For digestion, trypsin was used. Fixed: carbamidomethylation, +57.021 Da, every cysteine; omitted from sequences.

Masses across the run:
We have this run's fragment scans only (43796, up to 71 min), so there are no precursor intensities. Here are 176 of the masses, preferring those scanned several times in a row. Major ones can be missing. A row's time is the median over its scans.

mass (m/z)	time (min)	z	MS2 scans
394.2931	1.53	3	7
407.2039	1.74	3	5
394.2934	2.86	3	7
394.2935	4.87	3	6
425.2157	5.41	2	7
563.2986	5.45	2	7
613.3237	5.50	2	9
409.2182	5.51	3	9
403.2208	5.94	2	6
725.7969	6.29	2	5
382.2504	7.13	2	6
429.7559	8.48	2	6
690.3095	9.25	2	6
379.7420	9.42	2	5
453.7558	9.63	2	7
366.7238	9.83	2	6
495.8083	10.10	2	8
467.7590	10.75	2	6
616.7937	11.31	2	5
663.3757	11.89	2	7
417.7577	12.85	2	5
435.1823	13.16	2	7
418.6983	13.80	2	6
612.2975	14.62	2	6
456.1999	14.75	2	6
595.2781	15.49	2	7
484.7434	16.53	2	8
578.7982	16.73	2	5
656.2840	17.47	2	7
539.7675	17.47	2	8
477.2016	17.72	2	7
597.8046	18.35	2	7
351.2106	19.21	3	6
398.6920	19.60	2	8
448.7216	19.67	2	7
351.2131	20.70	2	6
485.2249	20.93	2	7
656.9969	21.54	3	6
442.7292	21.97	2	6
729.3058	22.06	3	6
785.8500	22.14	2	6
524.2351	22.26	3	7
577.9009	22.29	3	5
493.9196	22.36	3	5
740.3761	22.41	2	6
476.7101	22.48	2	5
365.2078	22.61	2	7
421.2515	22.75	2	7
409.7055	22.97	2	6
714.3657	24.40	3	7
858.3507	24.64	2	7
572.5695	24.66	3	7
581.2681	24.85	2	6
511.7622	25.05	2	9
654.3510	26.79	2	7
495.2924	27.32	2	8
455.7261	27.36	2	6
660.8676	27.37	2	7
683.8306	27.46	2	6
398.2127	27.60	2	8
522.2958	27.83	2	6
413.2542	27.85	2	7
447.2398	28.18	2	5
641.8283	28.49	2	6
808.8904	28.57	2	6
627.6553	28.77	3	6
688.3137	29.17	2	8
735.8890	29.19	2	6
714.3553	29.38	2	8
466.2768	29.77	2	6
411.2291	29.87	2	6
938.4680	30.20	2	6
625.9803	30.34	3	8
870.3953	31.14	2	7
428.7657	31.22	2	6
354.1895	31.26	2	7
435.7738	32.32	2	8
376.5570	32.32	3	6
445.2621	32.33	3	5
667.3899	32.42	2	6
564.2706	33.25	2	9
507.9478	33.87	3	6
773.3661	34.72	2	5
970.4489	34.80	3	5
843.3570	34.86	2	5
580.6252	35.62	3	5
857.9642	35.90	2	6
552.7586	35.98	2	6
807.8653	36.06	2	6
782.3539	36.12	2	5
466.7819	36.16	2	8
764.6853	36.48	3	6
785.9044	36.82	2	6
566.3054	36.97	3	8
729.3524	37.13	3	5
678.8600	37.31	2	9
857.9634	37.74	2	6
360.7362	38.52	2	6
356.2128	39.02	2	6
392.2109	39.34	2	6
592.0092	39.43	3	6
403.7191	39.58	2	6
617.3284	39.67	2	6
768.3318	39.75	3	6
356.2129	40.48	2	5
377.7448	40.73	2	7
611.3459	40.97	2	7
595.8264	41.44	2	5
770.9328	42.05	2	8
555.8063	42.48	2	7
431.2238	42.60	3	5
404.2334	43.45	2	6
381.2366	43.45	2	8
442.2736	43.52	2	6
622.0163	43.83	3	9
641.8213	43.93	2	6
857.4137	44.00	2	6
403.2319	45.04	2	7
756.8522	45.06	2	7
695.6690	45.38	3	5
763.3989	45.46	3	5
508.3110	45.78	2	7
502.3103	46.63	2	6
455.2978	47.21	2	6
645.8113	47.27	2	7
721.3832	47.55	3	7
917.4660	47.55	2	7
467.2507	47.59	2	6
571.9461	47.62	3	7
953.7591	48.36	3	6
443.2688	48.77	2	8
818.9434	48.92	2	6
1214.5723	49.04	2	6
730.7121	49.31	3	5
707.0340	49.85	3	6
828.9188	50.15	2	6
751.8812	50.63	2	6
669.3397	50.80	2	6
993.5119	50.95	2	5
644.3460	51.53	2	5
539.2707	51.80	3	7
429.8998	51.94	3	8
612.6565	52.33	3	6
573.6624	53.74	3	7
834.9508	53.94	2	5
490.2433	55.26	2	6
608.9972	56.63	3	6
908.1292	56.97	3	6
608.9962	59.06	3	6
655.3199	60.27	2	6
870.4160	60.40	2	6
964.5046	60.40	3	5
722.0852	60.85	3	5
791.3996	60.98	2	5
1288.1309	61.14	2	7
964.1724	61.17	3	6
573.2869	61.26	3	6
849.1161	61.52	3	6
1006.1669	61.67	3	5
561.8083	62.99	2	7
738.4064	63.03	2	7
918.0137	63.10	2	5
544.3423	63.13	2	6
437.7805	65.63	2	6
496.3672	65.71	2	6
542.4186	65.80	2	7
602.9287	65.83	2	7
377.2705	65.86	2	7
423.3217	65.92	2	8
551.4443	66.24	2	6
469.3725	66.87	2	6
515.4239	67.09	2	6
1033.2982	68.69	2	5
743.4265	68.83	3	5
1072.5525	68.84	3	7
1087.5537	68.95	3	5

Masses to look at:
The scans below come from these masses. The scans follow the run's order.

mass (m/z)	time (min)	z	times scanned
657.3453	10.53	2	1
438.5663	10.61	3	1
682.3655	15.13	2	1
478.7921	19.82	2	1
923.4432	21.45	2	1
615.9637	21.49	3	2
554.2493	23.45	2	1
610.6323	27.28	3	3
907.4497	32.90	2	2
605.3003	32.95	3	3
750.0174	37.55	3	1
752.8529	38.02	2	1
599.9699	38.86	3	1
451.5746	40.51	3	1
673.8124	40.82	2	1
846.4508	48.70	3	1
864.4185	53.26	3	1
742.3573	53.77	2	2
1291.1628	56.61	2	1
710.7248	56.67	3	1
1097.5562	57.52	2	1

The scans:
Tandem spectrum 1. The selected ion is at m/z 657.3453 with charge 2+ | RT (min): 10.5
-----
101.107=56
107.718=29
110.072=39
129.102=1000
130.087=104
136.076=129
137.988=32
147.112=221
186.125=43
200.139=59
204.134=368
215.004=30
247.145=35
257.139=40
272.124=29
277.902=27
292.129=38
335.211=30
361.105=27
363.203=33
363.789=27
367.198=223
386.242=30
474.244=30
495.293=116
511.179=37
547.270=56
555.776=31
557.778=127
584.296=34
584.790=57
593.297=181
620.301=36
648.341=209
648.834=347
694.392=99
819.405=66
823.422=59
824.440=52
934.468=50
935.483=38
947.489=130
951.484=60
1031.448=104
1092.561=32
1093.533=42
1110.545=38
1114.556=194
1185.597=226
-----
Possible peptides:
#1 KAYQEAQKYGK, confident
Peak labels: 129.102 [y1-18], 204.134 [y2], 648.834 [p-17^2+], 1185.597 [y10], 367.198 [y3], 147.112 [y1], 648.341 [p-18^2+], 1114.556 [y9], 593.297 [y10^2+], 947.489 [b8], 136.076 [immonium Y], 557.778 [y9^2+], 495.293 [y4], 130.087 [y1-17], 694.392 [y6], 819.405 [b7], 951.484 [y8], 200.139 [b2], 823.422 [y7], 584.790 [y10-17^2+], 547.270 [b9-17^2+], 101.107 [a1], 934.468 [y8-17], 186.125 [y2-18], 1093.533 [b9-17], 292.129 [int(YQ)], 1110.545 [b9], 620.301 [b5], 584.296 [b10^2+], 363.203 [b3], 1092.561 [b9-18], 555.776 [b9^2+], 474.244 [b8^2+], 335.211 [a3]

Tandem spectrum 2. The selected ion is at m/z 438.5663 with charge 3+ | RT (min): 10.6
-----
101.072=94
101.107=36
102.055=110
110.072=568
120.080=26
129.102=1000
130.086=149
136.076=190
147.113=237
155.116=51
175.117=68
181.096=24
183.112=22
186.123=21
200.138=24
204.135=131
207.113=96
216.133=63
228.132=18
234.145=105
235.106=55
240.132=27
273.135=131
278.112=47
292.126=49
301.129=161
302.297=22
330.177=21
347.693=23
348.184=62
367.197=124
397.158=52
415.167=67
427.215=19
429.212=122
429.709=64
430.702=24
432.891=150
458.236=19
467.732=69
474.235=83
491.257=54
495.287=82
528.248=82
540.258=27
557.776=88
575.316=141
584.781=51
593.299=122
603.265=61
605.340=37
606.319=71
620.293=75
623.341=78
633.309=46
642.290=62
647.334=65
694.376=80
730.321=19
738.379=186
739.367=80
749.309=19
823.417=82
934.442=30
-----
Same neutral mass as scan 1, in a different charge state and at about the same time. Shared peaks include that scan's y1, y2, y3, y4, y6, y7, y9^2+ and y10^2+.
Possible peptides:
#1 KAYQEAQKYGK, confident
Peak labels: 129.102 [y1-18], 147.113 [y1], 136.076 [immonium Y], 432.891 [p-17^3+], 130.086 [y1-17], 204.135 [y2], 367.197 [y3], 593.299 [y10^2+], 102.055 [immonium E], 557.776 [y9^2+], 474.235 [b4-17], 495.287 [y4], 823.417 [y7], 694.376 [y6], 623.341 [y5], 620.293 [b5], 606.319 [y5-17], 467.732 [y8-17^2+], 603.265 [b5-17], 491.257 [b4], 584.781 [y10-17^2+], 101.107 [a1], 934.442 [y8-17], 200.138 [b2], 347.693 [y6^2+], 183.112 [b2-17], 186.123 [y2-18]
Probably mixed in: HYNINSK (2+), giving 301.129 [b2], 348.184 [y3], 415.167 [b3], 528.248 [b4], 642.290 [b5]

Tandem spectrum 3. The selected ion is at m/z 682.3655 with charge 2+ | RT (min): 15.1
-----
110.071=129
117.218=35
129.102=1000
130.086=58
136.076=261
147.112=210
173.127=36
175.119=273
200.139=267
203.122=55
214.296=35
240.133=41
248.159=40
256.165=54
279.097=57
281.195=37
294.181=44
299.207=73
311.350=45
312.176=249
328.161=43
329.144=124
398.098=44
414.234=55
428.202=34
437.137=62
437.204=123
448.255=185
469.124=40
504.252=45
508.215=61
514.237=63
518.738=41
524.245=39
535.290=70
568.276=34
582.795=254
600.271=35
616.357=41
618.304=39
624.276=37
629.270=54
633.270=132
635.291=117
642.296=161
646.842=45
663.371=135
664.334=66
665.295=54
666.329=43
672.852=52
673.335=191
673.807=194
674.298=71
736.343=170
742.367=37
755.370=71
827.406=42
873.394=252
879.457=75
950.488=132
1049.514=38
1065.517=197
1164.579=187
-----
Possible peptides:
#1 AKVDATDKSPGFK, confident
Peak labels: 129.102 [y1-18], 200.139 [b2], 582.795 [y11^2+], 147.112 [y1], 1065.517 [y10], 1164.579 [y11], 448.255 [y4], 663.371 [y6], 950.488 [y9], 879.457 [y8], 299.207 [b3], 535.290 [y5], 130.086 [y1-17], 414.234 [b4], 646.842 [y12^2+], 294.181 [y2], 281.195 [b3-18]

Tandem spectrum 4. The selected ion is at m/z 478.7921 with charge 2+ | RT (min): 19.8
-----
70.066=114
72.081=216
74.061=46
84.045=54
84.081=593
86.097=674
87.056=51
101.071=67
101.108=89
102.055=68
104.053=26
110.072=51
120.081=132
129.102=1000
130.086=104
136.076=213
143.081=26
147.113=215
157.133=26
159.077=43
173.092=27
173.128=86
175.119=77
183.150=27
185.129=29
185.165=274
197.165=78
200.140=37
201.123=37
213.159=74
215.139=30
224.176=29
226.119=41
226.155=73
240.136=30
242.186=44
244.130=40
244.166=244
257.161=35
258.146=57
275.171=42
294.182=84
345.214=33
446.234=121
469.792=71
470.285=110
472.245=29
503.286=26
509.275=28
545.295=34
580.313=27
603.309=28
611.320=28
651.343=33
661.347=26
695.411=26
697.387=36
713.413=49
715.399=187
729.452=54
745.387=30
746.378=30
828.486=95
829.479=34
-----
Possible peptides:
#1 KLGLEATPK, confident
Peak labels: 129.102 [y1-18], 86.097 [immonium L/I], 84.081 [immonium K-17], 244.166 [y2], 147.113 [y1], 715.399 [y7], 70.066 [immonium P], 470.285 [p-17^2+], 130.086 [y1-17], 828.486 [y8], 101.108 [a1], 226.155 [y2-18], 469.792 [p-18^2+], 102.055 [immonium E], 84.045 [immonium E-18], 713.413 [b7], 74.061 [immonium T], 242.186 [b2], 697.387 [y7-18], 545.295 [y5], 345.214 [y3], 224.176 [b2-18], 695.411 [b7-18]

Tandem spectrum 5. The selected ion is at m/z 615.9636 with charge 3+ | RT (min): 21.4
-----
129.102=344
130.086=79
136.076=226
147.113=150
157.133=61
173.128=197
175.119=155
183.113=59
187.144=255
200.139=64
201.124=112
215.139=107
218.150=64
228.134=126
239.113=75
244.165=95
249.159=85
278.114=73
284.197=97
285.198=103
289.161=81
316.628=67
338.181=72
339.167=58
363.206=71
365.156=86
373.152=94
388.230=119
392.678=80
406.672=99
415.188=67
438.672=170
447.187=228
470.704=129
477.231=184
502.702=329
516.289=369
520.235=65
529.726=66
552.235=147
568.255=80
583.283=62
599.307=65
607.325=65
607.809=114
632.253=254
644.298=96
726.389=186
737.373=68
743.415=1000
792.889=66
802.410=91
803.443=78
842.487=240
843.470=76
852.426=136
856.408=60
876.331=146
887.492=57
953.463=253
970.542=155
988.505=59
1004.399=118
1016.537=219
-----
Possible peptides:
#1 TVHMM(diox)PM(ox)QVQVQVNR, tentative
#2 TVHM(diox)MPM(ox)QVQVQVNR, doubtful
The site of the modification is ambiguous.
Peak labels (top candidate): 743.415 [y6], 516.289 [y4], 502.702 [b8^2+], 632.253 [b5], 842.487 [y7], 173.128 [a2], 726.389 [y6-17], 438.672 [b7^2+], 970.542 [y8], 175.119 [y1], 552.235 [b9^2+], 876.331 [b7], 228.134 [int(QV)], 388.230 [y3], 1004.399 [b8], 201.124 [b2], 373.152 [int(PM(ox)Q)], 365.156 [b6^2+], 289.161 [y2], 338.181 [b3], 316.628 [b5^2+], 599.307 [y10-17^2+], 200.139 [int(QV-28)], 183.113 [b2-18]

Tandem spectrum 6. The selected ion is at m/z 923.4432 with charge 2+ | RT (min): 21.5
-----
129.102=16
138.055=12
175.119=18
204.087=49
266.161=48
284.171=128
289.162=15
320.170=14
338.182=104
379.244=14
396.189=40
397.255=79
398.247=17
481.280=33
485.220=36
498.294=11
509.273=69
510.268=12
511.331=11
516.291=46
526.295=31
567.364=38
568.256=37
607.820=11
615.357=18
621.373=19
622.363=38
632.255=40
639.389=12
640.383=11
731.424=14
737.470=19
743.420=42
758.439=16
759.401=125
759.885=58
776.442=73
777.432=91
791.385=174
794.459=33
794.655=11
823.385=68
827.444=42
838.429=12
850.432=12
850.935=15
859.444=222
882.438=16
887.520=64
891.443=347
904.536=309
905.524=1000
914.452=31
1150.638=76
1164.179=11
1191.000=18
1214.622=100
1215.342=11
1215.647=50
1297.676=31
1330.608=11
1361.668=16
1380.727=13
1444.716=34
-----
Possible peptides:
#1 TVHMM(diox)PM(ox)QVQVQVNR, doubtful
#2 TVHM(diox)MPM(ox)QVQVQVNR, doubtful
The site of the modification is ambiguous.
Peak labels (top candidate): 891.443 [p-64^2+], 791.385 [y13-64^2+], 338.182 [b3], 1214.622 [y10], 1150.638 [y10-64], 823.385 [y13^2+], 516.291 [y4], 743.420 [y6], 632.255 [b5], 914.452 [p-18^2+], 175.119 [y1], 615.357 [y5], 289.162 [y2], 320.170 [b3-18], 607.820 [y10^2+], 1330.608 [b11]

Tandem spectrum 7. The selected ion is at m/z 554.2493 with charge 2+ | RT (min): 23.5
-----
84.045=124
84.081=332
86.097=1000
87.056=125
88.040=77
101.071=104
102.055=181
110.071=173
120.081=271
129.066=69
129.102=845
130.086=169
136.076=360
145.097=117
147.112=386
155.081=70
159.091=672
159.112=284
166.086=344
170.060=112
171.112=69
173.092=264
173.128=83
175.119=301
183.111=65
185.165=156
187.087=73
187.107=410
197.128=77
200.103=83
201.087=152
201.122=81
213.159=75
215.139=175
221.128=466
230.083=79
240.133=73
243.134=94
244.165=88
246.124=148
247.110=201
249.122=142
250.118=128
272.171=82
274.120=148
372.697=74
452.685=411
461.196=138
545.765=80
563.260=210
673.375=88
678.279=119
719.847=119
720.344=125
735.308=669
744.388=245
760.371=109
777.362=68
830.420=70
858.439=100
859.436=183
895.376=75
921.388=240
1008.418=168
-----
Possible peptides:
#1 VSWGDGCAQK, confident
Peak labels: 129.102 [y1-18], 159.091 [immonium W], 735.308 [y7], 452.685 [y8-17^2+], 187.107 [b2], 147.112 [y1], 84.081 [immonium K-17], 159.112 [a2], 921.388 [y8], 563.260 [y5], 130.086 [y1-17], 1008.418 [y9], 461.196 [y8^2+], 84.045 [immonium Q-17], 678.279 [y6], 101.071 [immonium Q], 88.040 [immonium D]

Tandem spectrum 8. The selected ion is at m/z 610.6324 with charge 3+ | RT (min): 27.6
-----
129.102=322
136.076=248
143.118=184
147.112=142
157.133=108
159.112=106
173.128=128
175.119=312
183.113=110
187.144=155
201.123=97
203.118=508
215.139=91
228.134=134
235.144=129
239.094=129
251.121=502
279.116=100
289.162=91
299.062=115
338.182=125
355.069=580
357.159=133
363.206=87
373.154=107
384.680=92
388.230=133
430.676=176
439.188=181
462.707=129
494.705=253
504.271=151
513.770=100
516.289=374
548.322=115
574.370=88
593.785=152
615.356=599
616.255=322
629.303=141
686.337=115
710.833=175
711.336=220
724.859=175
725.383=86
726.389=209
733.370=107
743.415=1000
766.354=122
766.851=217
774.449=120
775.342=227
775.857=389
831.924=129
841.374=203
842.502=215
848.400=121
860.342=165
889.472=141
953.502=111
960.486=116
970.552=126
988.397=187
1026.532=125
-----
Possible peptides:
#1 TVHMM(ox)PM(ox)QVQVQVNR, leaning
#2 TVHM(ox)MPM(ox)QVQVQVNR, doubtful
The site of the modification is ambiguous.
Peak labels (top candidate): 743.415 [y6], 615.356 [y5], 516.289 [y4], 616.255 [b5], 175.119 [y1], 494.705 [b8^2+], 726.389 [y6-17], 988.397 [b8], 430.676 [b7^2+], 860.342 [b7], 357.159 [b6^2+], 388.230 [y3], 173.128 [a2], 338.182 [b3], 183.113 [b2-18], 373.154 [int(PM(ox)Q)], 201.123 [b2], 289.162 [y2]

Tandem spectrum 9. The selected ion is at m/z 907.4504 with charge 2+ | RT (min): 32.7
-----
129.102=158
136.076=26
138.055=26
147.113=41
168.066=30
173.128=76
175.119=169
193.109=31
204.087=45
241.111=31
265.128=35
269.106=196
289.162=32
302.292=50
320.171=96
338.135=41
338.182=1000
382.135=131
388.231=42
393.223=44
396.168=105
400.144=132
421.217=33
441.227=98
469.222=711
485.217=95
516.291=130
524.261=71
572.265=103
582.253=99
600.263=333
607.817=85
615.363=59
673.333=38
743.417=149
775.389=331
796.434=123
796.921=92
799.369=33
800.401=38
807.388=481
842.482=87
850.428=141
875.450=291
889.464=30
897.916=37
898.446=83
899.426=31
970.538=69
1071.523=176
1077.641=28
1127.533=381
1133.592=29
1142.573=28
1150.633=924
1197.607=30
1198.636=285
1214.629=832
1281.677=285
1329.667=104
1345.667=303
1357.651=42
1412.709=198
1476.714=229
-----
Possible peptides:
#1 TVHMMPM(ox)QVQVQVNR, confident
Peak labels: 338.182 [b3], 1150.633 [y10-64], 1214.629 [y10], 469.222 [b4], 807.388 [y13^2+], 600.263 [b5], 775.389 [y13-64^2+], 1345.667 [y11], 875.450 [p-64^2+], 1281.677 [y11-64], 1476.714 [y12], 1412.709 [y12-64], 269.106 [int(HM)], 175.119 [y1], 743.417 [y6], 400.144 [int(HMM)], 516.291 [y4], 572.265 [a5], 582.253 [b5-18], 441.227 [a4], 320.171 [b3-18], 842.482 [y7], 607.817 [y10^2+], 898.446 [p-18^2+], 173.128 [a2], 970.538 [y8], 615.363 [y5], 388.231 [y3], 673.333 [y11^2+], 289.162 [y2], 241.111 [int(HM-28)], 1197.607 [y10-17]

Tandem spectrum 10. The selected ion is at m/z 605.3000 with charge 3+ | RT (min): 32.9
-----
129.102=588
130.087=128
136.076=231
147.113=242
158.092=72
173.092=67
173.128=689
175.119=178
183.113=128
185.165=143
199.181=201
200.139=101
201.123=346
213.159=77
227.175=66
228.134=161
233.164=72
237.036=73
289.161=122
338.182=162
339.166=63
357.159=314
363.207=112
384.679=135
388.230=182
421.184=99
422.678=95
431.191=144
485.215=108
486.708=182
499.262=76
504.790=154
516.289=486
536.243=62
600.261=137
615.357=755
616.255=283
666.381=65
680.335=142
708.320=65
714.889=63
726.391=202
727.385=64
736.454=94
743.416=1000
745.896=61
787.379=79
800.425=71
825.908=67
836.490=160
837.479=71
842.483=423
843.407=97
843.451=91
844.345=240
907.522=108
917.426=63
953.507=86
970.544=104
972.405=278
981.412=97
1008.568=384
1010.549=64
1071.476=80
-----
Same neutral mass as scan 9, in a different charge state and at about the same time. A modification may sit on another residue here, which would move the fragments between the two sites. Recurring here: scan 9's y1, y2, y3, y4, y5, y6, y7 and y8.
Possible peptides:
#1 TVHM(ox)MPMQVQVQVNR, fairly confident
#2 TVHMM(ox)PMQVQVQVNR, doubtful
The site of the modification is ambiguous.
Peak labels (top candidate): 743.416 [y6], 615.357 [y5], 173.128 [a2], 516.289 [y4], 842.483 [y7], 201.123 [b2], 357.159 [b6^2+], 616.255 [b5], 972.405 [b8], 844.345 [b7], 726.391 [y6-17], 388.230 [y3], 486.708 [b8^2+], 175.119 [y1], 338.182 [b3], 228.134 [int(QV)], 183.113 [b2-18], 289.161 [y2], 485.215 [b4], 970.544 [y8], 200.139 [int(QV-28)], 422.678 [b7^2+], 953.507 [y8-17], 1071.476 [b9], 499.262 [y4-17], 158.092 [y1-17], 536.243 [b9^2+]

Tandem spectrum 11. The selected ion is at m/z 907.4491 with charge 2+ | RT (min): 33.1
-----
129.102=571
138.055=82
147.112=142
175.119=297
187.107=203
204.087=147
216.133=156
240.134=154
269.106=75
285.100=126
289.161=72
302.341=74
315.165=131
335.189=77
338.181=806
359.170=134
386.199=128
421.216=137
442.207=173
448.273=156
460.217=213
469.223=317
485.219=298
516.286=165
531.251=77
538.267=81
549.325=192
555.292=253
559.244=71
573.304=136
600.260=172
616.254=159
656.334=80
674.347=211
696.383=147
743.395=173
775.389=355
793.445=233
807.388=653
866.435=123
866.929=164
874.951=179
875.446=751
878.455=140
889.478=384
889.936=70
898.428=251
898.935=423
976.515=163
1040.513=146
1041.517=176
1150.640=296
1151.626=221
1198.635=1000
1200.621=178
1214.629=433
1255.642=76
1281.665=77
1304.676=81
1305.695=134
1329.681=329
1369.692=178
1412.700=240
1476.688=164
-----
The same precursor as scan 9 and at about the same time. A modification may sit on another residue here, which would move the fragments between the two sites. Recurring here: that scan's b3, y1, y2, y4, y12 and y13^2+.
Possible peptides:
#1 TVHM(ox)MPMQVQVQVNR, leaning
#2 TVHMM(ox)PMQVQVQVNR, doubtful
#3 TVHMMPM(ox)QVQVQVNR, doubtful
The site of the modification is ambiguous.
Peak labels (top candidate): 1198.635 [y10], 338.181 [b3], 875.446 [p-64^2+], 807.388 [y13^2+], 898.935 [p-17^2+], 775.389 [y13-64^2+], 1329.681 [y11], 485.219 [b4], 175.119 [y1], 898.428 [p-18^2+], 1412.700 [y12-64], 600.260 [b10^2+], 516.286 [y4], 1476.688 [y12], 616.254 [b5], 421.216 [b4-64], 289.161 [y2]

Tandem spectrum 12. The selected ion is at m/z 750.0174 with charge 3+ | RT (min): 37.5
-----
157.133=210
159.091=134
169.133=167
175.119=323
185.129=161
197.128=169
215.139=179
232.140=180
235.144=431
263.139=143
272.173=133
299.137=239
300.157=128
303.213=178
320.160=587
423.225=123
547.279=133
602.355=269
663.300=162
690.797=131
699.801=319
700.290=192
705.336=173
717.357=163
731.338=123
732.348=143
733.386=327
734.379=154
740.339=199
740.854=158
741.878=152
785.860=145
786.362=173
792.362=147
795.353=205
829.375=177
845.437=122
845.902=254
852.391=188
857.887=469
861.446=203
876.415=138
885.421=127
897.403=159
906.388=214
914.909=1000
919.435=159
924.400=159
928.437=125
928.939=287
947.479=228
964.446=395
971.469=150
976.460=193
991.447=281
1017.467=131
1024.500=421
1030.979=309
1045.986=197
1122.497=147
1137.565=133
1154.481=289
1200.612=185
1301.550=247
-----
Possible peptides: unidentified

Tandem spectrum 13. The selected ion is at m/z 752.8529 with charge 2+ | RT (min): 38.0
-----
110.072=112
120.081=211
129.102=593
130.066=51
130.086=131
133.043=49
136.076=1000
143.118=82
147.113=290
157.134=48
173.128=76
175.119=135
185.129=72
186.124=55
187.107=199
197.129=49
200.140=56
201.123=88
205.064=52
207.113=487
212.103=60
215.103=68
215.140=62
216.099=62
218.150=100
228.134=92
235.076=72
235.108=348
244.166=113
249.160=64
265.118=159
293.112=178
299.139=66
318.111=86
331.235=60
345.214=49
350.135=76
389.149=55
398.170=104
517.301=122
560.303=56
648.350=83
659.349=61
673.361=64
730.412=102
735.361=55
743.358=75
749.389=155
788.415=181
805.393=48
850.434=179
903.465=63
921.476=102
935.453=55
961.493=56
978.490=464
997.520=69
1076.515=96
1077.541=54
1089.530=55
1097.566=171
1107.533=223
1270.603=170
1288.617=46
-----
Possible peptides:
#1 AYYEGATTMADIAK, confident
Peak labels: 136.076 [immonium Y], 129.102 [y1-18], 207.113 [a2], 978.490 [y10], 235.108 [b2], 147.113 [y1], 1107.533 [y11], 850.434 [y8], 293.112 [int(YE)], 1270.603 [y12], 265.118 [int(YE-28)], 749.389 [y7], 130.086 [y1-17], 517.301 [y5], 398.170 [b3], 921.476 [y9], 218.150 [y2], 201.123 [y2-17], 318.111 [int(MAD)], 648.350 [y6], 350.135 [int(YEG)], 185.129 [int(IA)], 903.465 [y9-18], 331.235 [y3], 200.140 [y2-18], 1089.530 [y11-18], 157.134 [int(IA-28)]

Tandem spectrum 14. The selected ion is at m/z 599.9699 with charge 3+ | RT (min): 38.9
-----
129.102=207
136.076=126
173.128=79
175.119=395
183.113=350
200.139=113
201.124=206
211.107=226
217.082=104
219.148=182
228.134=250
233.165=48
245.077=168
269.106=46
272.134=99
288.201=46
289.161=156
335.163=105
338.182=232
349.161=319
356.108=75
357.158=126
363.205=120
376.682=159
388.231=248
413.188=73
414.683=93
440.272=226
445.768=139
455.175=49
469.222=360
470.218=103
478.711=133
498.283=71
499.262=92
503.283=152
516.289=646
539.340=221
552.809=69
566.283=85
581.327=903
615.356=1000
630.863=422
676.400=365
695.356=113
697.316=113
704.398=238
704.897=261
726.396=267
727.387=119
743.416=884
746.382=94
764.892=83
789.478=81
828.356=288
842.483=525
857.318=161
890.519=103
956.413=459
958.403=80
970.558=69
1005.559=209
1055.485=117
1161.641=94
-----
Against scan 10, this peptide measures about 15.99 Da lighter. The peaks in common include that scan's b3, y1, y2, y3, y4, y5, y6 and y7. Shifted by that mass, divided by the ion's charge: scan 10's b4 to 469.222, b6^2+ to 349.161, b7 to 828.356, b7^2+ to 414.683, b8 to 956.413.
Possible peptides:
#1 TVHMMPMQVQVQVNR, confident
Peak labels: 615.356 [y5], 743.416 [y6], 516.289 [y4], 842.483 [y7], 956.413 [b8], 175.119 [y1], 469.222 [b4], 183.113 [b2-18], 349.161 [b6^2+], 828.356 [b7], 726.396 [y6-17], 228.134 [int(QV)], 388.231 [y3], 338.182 [b3], 201.124 [b2], 289.161 [y2], 478.711 [b8^2+], 357.158 [int(PMQ)], 1055.485 [b9], 697.316 [b6], 200.139 [int(QV-28)], 272.134 [y2-17], 414.683 [b7^2+], 499.262 [y4-17], 566.283 [y14^3+], 173.128 [a2], 269.106 [int(HM)]

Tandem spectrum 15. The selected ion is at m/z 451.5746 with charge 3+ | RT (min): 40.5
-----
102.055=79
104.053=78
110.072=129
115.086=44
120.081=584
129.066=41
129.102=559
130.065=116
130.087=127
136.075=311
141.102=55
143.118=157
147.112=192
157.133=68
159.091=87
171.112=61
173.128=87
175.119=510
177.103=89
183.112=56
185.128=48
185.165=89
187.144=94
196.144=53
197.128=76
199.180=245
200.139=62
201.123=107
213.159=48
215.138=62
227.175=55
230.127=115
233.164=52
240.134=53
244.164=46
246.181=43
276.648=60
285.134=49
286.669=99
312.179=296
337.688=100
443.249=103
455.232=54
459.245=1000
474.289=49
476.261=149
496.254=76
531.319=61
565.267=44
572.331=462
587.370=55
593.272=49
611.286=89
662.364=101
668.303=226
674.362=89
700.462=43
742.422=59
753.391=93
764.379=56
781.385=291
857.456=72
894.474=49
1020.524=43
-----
Possible peptides:
#1 KGFYDGLIFHR, confident
Peak labels: 459.245 [y3], 120.081 [immonium F], 175.119 [y1], 572.331 [y4], 136.075 [immonium Y], 312.179 [y2], 781.385 [b7], 199.180 [int(LI-28)], 668.303 [b6], 143.118 [int(GL-28)], 110.072 [immonium H], 230.127 [y3^2+], 286.669 [y4^2+], 753.391 [a7], 611.286 [b5], 496.254 [b4], 857.456 [y7], 171.112 [int(GL)], 227.175 [int(LI)], 894.474 [b8], 593.272 [b5-18], 285.134 [int(FH)], 1020.524 [y8]

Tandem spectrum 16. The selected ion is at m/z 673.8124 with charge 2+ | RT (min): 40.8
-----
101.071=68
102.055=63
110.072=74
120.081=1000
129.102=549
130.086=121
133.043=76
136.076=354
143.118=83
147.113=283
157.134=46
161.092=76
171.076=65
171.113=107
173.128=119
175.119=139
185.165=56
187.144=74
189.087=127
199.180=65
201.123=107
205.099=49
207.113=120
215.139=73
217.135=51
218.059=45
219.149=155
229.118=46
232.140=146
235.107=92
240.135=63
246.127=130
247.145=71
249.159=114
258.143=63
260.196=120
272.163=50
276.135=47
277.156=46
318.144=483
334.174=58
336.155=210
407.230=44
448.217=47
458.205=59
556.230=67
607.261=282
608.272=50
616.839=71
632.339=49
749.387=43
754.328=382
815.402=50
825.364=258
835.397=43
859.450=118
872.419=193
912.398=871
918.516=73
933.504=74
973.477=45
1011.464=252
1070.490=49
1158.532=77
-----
Possible peptides:
#1 TSFVSAFGCNTR, confident
Peak labels: 120.081 [immonium F], 912.398 [y8], 318.144 [b3-18], 754.328 [y6], 607.261 [y5], 825.364 [y7], 1011.464 [y9], 336.155 [b3], 219.149 [int(FV-28)], 175.119 [y1], 189.087 [b2], 207.113 [int(SF-28)], 235.107 [int(SF)], 1158.532 [y10], 161.092 [a2], 133.043 [immonium C(cam)], 247.145 [int(FV)], 171.076 [b2-18], 240.135 [int(VSA-18)], 258.143 [int(VSA)], 334.174 [int(SFV)], 205.099 [int(FG)], 276.135 [int(AFG)], 218.059 [int(GC)]

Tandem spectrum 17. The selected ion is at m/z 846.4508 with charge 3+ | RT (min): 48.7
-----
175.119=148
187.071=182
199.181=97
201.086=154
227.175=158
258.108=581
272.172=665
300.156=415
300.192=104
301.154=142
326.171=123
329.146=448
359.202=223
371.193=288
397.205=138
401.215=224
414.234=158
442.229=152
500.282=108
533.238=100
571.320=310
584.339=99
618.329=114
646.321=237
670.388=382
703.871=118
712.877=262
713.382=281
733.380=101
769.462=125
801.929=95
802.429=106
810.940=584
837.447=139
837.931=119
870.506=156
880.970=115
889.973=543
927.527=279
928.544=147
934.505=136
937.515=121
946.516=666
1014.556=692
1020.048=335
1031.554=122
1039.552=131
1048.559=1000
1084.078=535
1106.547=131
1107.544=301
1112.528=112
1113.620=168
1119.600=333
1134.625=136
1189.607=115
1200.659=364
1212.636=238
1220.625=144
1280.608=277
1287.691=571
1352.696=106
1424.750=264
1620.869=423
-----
Possible peptides:
#1 IGEAAGFISAPVHSSVSGTVVAVEPR, confident
Peak labels: 1048.559 [y21^2+], 1014.556 [y10], 946.516 [y19^2+], 272.172 [y2], 810.940 [y16^2+], 258.108 [int(GEA)], 1287.691 [y13], 889.973 [y18^2+], 1084.078 [y22^2+], 329.146 [int(GEAA)], 1620.869 [y16], 300.156 [b3], 670.388 [y6], 1200.659 [y12], 1020.048 [y20^2+], 1119.600 [y23^2+], 571.320 [y5], 371.193 [b4], 713.382 [y14^2+ isotope], 927.527 [y9], 1424.750 [y14], 712.877 [y14^2+], 1212.636 [y25^2+], 646.321 [b7], 401.215 [y3], 187.071 [int(GE)], 1113.620 [y11], 414.234 [a5], 870.506 [y8], 201.086 [int(EA)], 442.229 [b5], 175.119 [y1], 837.447 [y17-18^2+], 397.205 [int(AVEP)], 1039.552 [y21-18^2+], 769.462 [y7], 326.171 [int(VEP)], 937.515 [y19-18^2+], 880.970 [y18-18^2+], 618.329 [a7], 500.282 [y4], 802.429 [y16-17^2+], 300.192 [int(TVV)], 801.929 [y16-18^2+]

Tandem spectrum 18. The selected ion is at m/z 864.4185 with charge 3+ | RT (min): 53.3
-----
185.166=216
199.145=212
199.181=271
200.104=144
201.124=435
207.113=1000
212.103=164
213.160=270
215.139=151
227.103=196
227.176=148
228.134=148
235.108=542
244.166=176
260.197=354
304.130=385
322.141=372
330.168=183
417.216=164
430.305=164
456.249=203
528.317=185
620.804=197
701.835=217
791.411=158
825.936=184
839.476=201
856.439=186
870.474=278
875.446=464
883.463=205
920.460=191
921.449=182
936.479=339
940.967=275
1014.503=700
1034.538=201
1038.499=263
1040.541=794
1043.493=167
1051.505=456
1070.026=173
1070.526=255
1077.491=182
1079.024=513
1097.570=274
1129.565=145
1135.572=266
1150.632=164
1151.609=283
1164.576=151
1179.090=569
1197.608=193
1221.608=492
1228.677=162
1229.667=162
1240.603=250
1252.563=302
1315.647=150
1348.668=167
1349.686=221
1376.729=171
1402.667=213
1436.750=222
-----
Possible peptides:
#1 AYSLEFDDTLSKGLDYNNDAVIK, confident
Peak labels: 207.113 [a2], 1014.503 [y18^2+], 1179.090 [y21^2+], 235.108 [b2], 1079.024 [y19^2+], 1221.608 [y11], 1051.505 [y9], 201.124 [int(SL)], 304.130 [b3-18], 322.141 [b3], 260.197 [y2], 936.479 [y8], 940.967 [y17^2+], 213.160 [int(VI)], 1135.572 [y20^2+], 1070.526 [y19-17^2+], 1436.750 [y13], 1349.686 [y12], 185.166 [int(VI-28)], 883.463 [y16^2+], 825.936 [y15^2+], 330.168 [int(SLE)], 1070.026 [y19-18^2+], 417.216 [b4-18], 430.305 [y4], 215.139 [int(TL)], 1164.576 [y10]

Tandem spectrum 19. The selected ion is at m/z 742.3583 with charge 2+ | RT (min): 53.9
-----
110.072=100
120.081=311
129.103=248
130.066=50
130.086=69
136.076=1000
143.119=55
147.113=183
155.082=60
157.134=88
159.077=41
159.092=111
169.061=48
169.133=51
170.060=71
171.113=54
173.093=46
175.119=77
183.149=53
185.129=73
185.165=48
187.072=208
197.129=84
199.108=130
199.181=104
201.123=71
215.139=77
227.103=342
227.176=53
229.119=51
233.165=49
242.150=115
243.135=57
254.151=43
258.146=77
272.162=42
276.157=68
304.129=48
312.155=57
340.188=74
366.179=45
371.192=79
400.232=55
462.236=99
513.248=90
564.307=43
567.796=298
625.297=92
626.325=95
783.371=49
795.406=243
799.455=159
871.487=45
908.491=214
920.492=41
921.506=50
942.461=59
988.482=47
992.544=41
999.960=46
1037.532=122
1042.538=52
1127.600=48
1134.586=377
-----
Possible peptides:
#1 EGYPEIGLYWEK, confident
Peak labels: 136.076 [immonium Y], 1134.586 [y9], 227.103 [int(PE)], 567.796 [y9^2+], 129.103 [y1-18], 795.406 [y6], 908.491 [y7], 187.072 [b2], 147.113 [y1], 199.108 [int(PE-28)], 1037.532 [y8], 159.092 [immonium W], 462.236 [y3], 625.297 [y4], 258.146 [y2-18], 215.139 [int(EI-28)], 340.188 [int(PEI)], 130.086 [y1-17], 276.157 [y2], 243.135 [int(EI)], 143.119 [int(IG-28)], 171.113 [int(IG)], 169.061 [b2-18], 159.077 [a2]

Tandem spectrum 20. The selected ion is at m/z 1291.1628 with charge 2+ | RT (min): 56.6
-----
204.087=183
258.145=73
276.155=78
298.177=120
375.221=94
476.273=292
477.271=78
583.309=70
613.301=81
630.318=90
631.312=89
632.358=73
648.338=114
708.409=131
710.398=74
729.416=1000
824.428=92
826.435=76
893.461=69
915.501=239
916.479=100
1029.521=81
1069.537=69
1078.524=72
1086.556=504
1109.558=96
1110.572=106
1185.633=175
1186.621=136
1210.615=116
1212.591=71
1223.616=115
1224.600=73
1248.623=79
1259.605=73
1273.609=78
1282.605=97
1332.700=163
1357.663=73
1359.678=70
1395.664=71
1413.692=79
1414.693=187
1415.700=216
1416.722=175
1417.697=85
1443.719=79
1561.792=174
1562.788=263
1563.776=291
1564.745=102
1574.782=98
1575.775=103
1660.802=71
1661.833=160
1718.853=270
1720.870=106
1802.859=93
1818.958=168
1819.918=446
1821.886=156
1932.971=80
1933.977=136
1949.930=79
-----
Possible peptides:
#1 TTLFNALTGSNQFVGNWPGVTVEK at M+1, fairly confident
Peak labels: 729.416 [y7], 1086.556 [y10], 1819.918 [y17], 476.273 [y4], 1718.853 [y16], 915.501 [y8], 1185.633 [y11], 1332.700 [y12], 1661.833 [y15], 1933.977 [y18 isotope], 298.177 [b3-18], 648.338 [b6], 1575.775 [y14 isotope], 1574.782 [y14], 375.221 [y3], 1802.859 [y17-17], 630.318 [b6-18], 631.312 [b6-17], 1029.521 [y9], 1932.971 [y18], 1248.623 [b12], 1443.719 [y13-17], 276.155 [y2], 632.358 [y6], 258.145 [y2-18], 1395.664 [b13], 583.309 [int(PGVTVE)], 1069.537 [y10-17]

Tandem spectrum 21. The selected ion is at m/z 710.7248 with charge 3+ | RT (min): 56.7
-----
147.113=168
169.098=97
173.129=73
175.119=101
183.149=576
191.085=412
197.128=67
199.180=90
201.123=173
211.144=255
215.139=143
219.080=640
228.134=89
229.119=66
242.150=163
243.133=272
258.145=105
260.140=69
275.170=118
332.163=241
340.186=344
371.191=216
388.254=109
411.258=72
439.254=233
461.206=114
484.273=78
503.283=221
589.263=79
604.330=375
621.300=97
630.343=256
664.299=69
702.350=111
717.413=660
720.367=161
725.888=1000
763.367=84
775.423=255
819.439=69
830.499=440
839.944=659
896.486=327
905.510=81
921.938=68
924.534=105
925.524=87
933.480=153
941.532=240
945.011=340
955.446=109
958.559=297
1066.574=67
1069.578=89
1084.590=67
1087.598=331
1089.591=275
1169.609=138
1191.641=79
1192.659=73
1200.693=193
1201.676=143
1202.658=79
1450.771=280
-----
Possible peptides: not identified

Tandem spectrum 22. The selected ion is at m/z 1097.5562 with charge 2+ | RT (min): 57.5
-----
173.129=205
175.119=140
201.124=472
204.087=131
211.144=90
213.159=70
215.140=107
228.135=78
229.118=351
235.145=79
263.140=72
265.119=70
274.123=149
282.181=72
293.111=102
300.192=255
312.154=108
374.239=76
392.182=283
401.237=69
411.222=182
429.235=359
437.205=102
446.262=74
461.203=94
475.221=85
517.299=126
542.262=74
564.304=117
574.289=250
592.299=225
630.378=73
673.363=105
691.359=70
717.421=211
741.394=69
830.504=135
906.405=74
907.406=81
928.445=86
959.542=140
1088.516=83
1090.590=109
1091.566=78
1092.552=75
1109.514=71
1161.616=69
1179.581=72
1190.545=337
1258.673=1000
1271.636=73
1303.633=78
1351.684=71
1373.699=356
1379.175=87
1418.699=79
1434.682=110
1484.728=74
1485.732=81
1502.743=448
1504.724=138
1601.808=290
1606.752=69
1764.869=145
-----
Possible peptides:
#1 SIVEYVEDPAMEISLADALK at M+1, confident
Peak labels: 1258.673 [y12], 201.124 [b2], 1502.743 [y14], 429.235 [b4], 1373.699 [y13], 229.118 [int(VE)], 1601.808 [y15], 392.182 [int(VEY)], 300.192 [b3], 574.289 [b5-18], 592.299 [b5], 717.421 [y7], 173.129 [a2], 411.222 [b4-18], 1764.869 [y16], 959.542 [y9], 830.504 [y8], 517.299 [y5], 564.304 [a5], 1090.590 [y10], 673.363 [b6-18], 293.111 [int(EY)], 461.203 [int(MEIS)], 1485.732 [y14-18 isotope], 235.145 [int(YV-28)], 1484.728 [y14-18], 446.262 [y4], 542.262 [int(PAMEI)], 630.378 [y6], 263.140 [int(YV)], 282.181 [b3-18], 265.119 [int(EY-28)], 213.159 [int(IV)], 1161.616 [y11], 401.237 [a4]

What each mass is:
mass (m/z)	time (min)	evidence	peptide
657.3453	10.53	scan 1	KAYQEAQKYGK
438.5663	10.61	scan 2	KAYQEAQKYGK
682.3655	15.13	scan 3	AKVDATDKSPGFK
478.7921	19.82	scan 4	KLGLEATPK
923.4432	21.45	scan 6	TVHMM(diox)PM(ox)QVQVQVNR (only a guess)
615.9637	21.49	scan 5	TVHMM(diox)PM(ox)QVQVQVNR (site uncertain)
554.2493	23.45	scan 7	VSWGDGCAQK
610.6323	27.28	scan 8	TVHMM(ox)PM(ox)QVQVQVNR (site uncertain)
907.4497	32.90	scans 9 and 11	TVHMMPM(ox)QVQVQVNR
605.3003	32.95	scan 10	TVHM(ox)MPMQVQVQVNR (site uncertain)
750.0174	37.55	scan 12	no label
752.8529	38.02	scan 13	AYYEGATTMADIAK
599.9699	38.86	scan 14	TVHMMPMQVQVQVNR
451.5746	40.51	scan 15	KGFYDGLIFHR
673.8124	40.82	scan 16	TSFVSAFGCNTR
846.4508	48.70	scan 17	IGEAAGFISAPVHSSVSGTVVAVEPR
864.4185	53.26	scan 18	AYSLEFDDTLSKGLDYNNDAVIK
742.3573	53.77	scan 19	EGYPEIGLYWEK
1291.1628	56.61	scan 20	TTLFNALTGSNQFVGNWPGVTVEK at M+1
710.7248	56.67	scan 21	no label
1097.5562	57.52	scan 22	SIVEYVEDPAMEISLADALK at M+1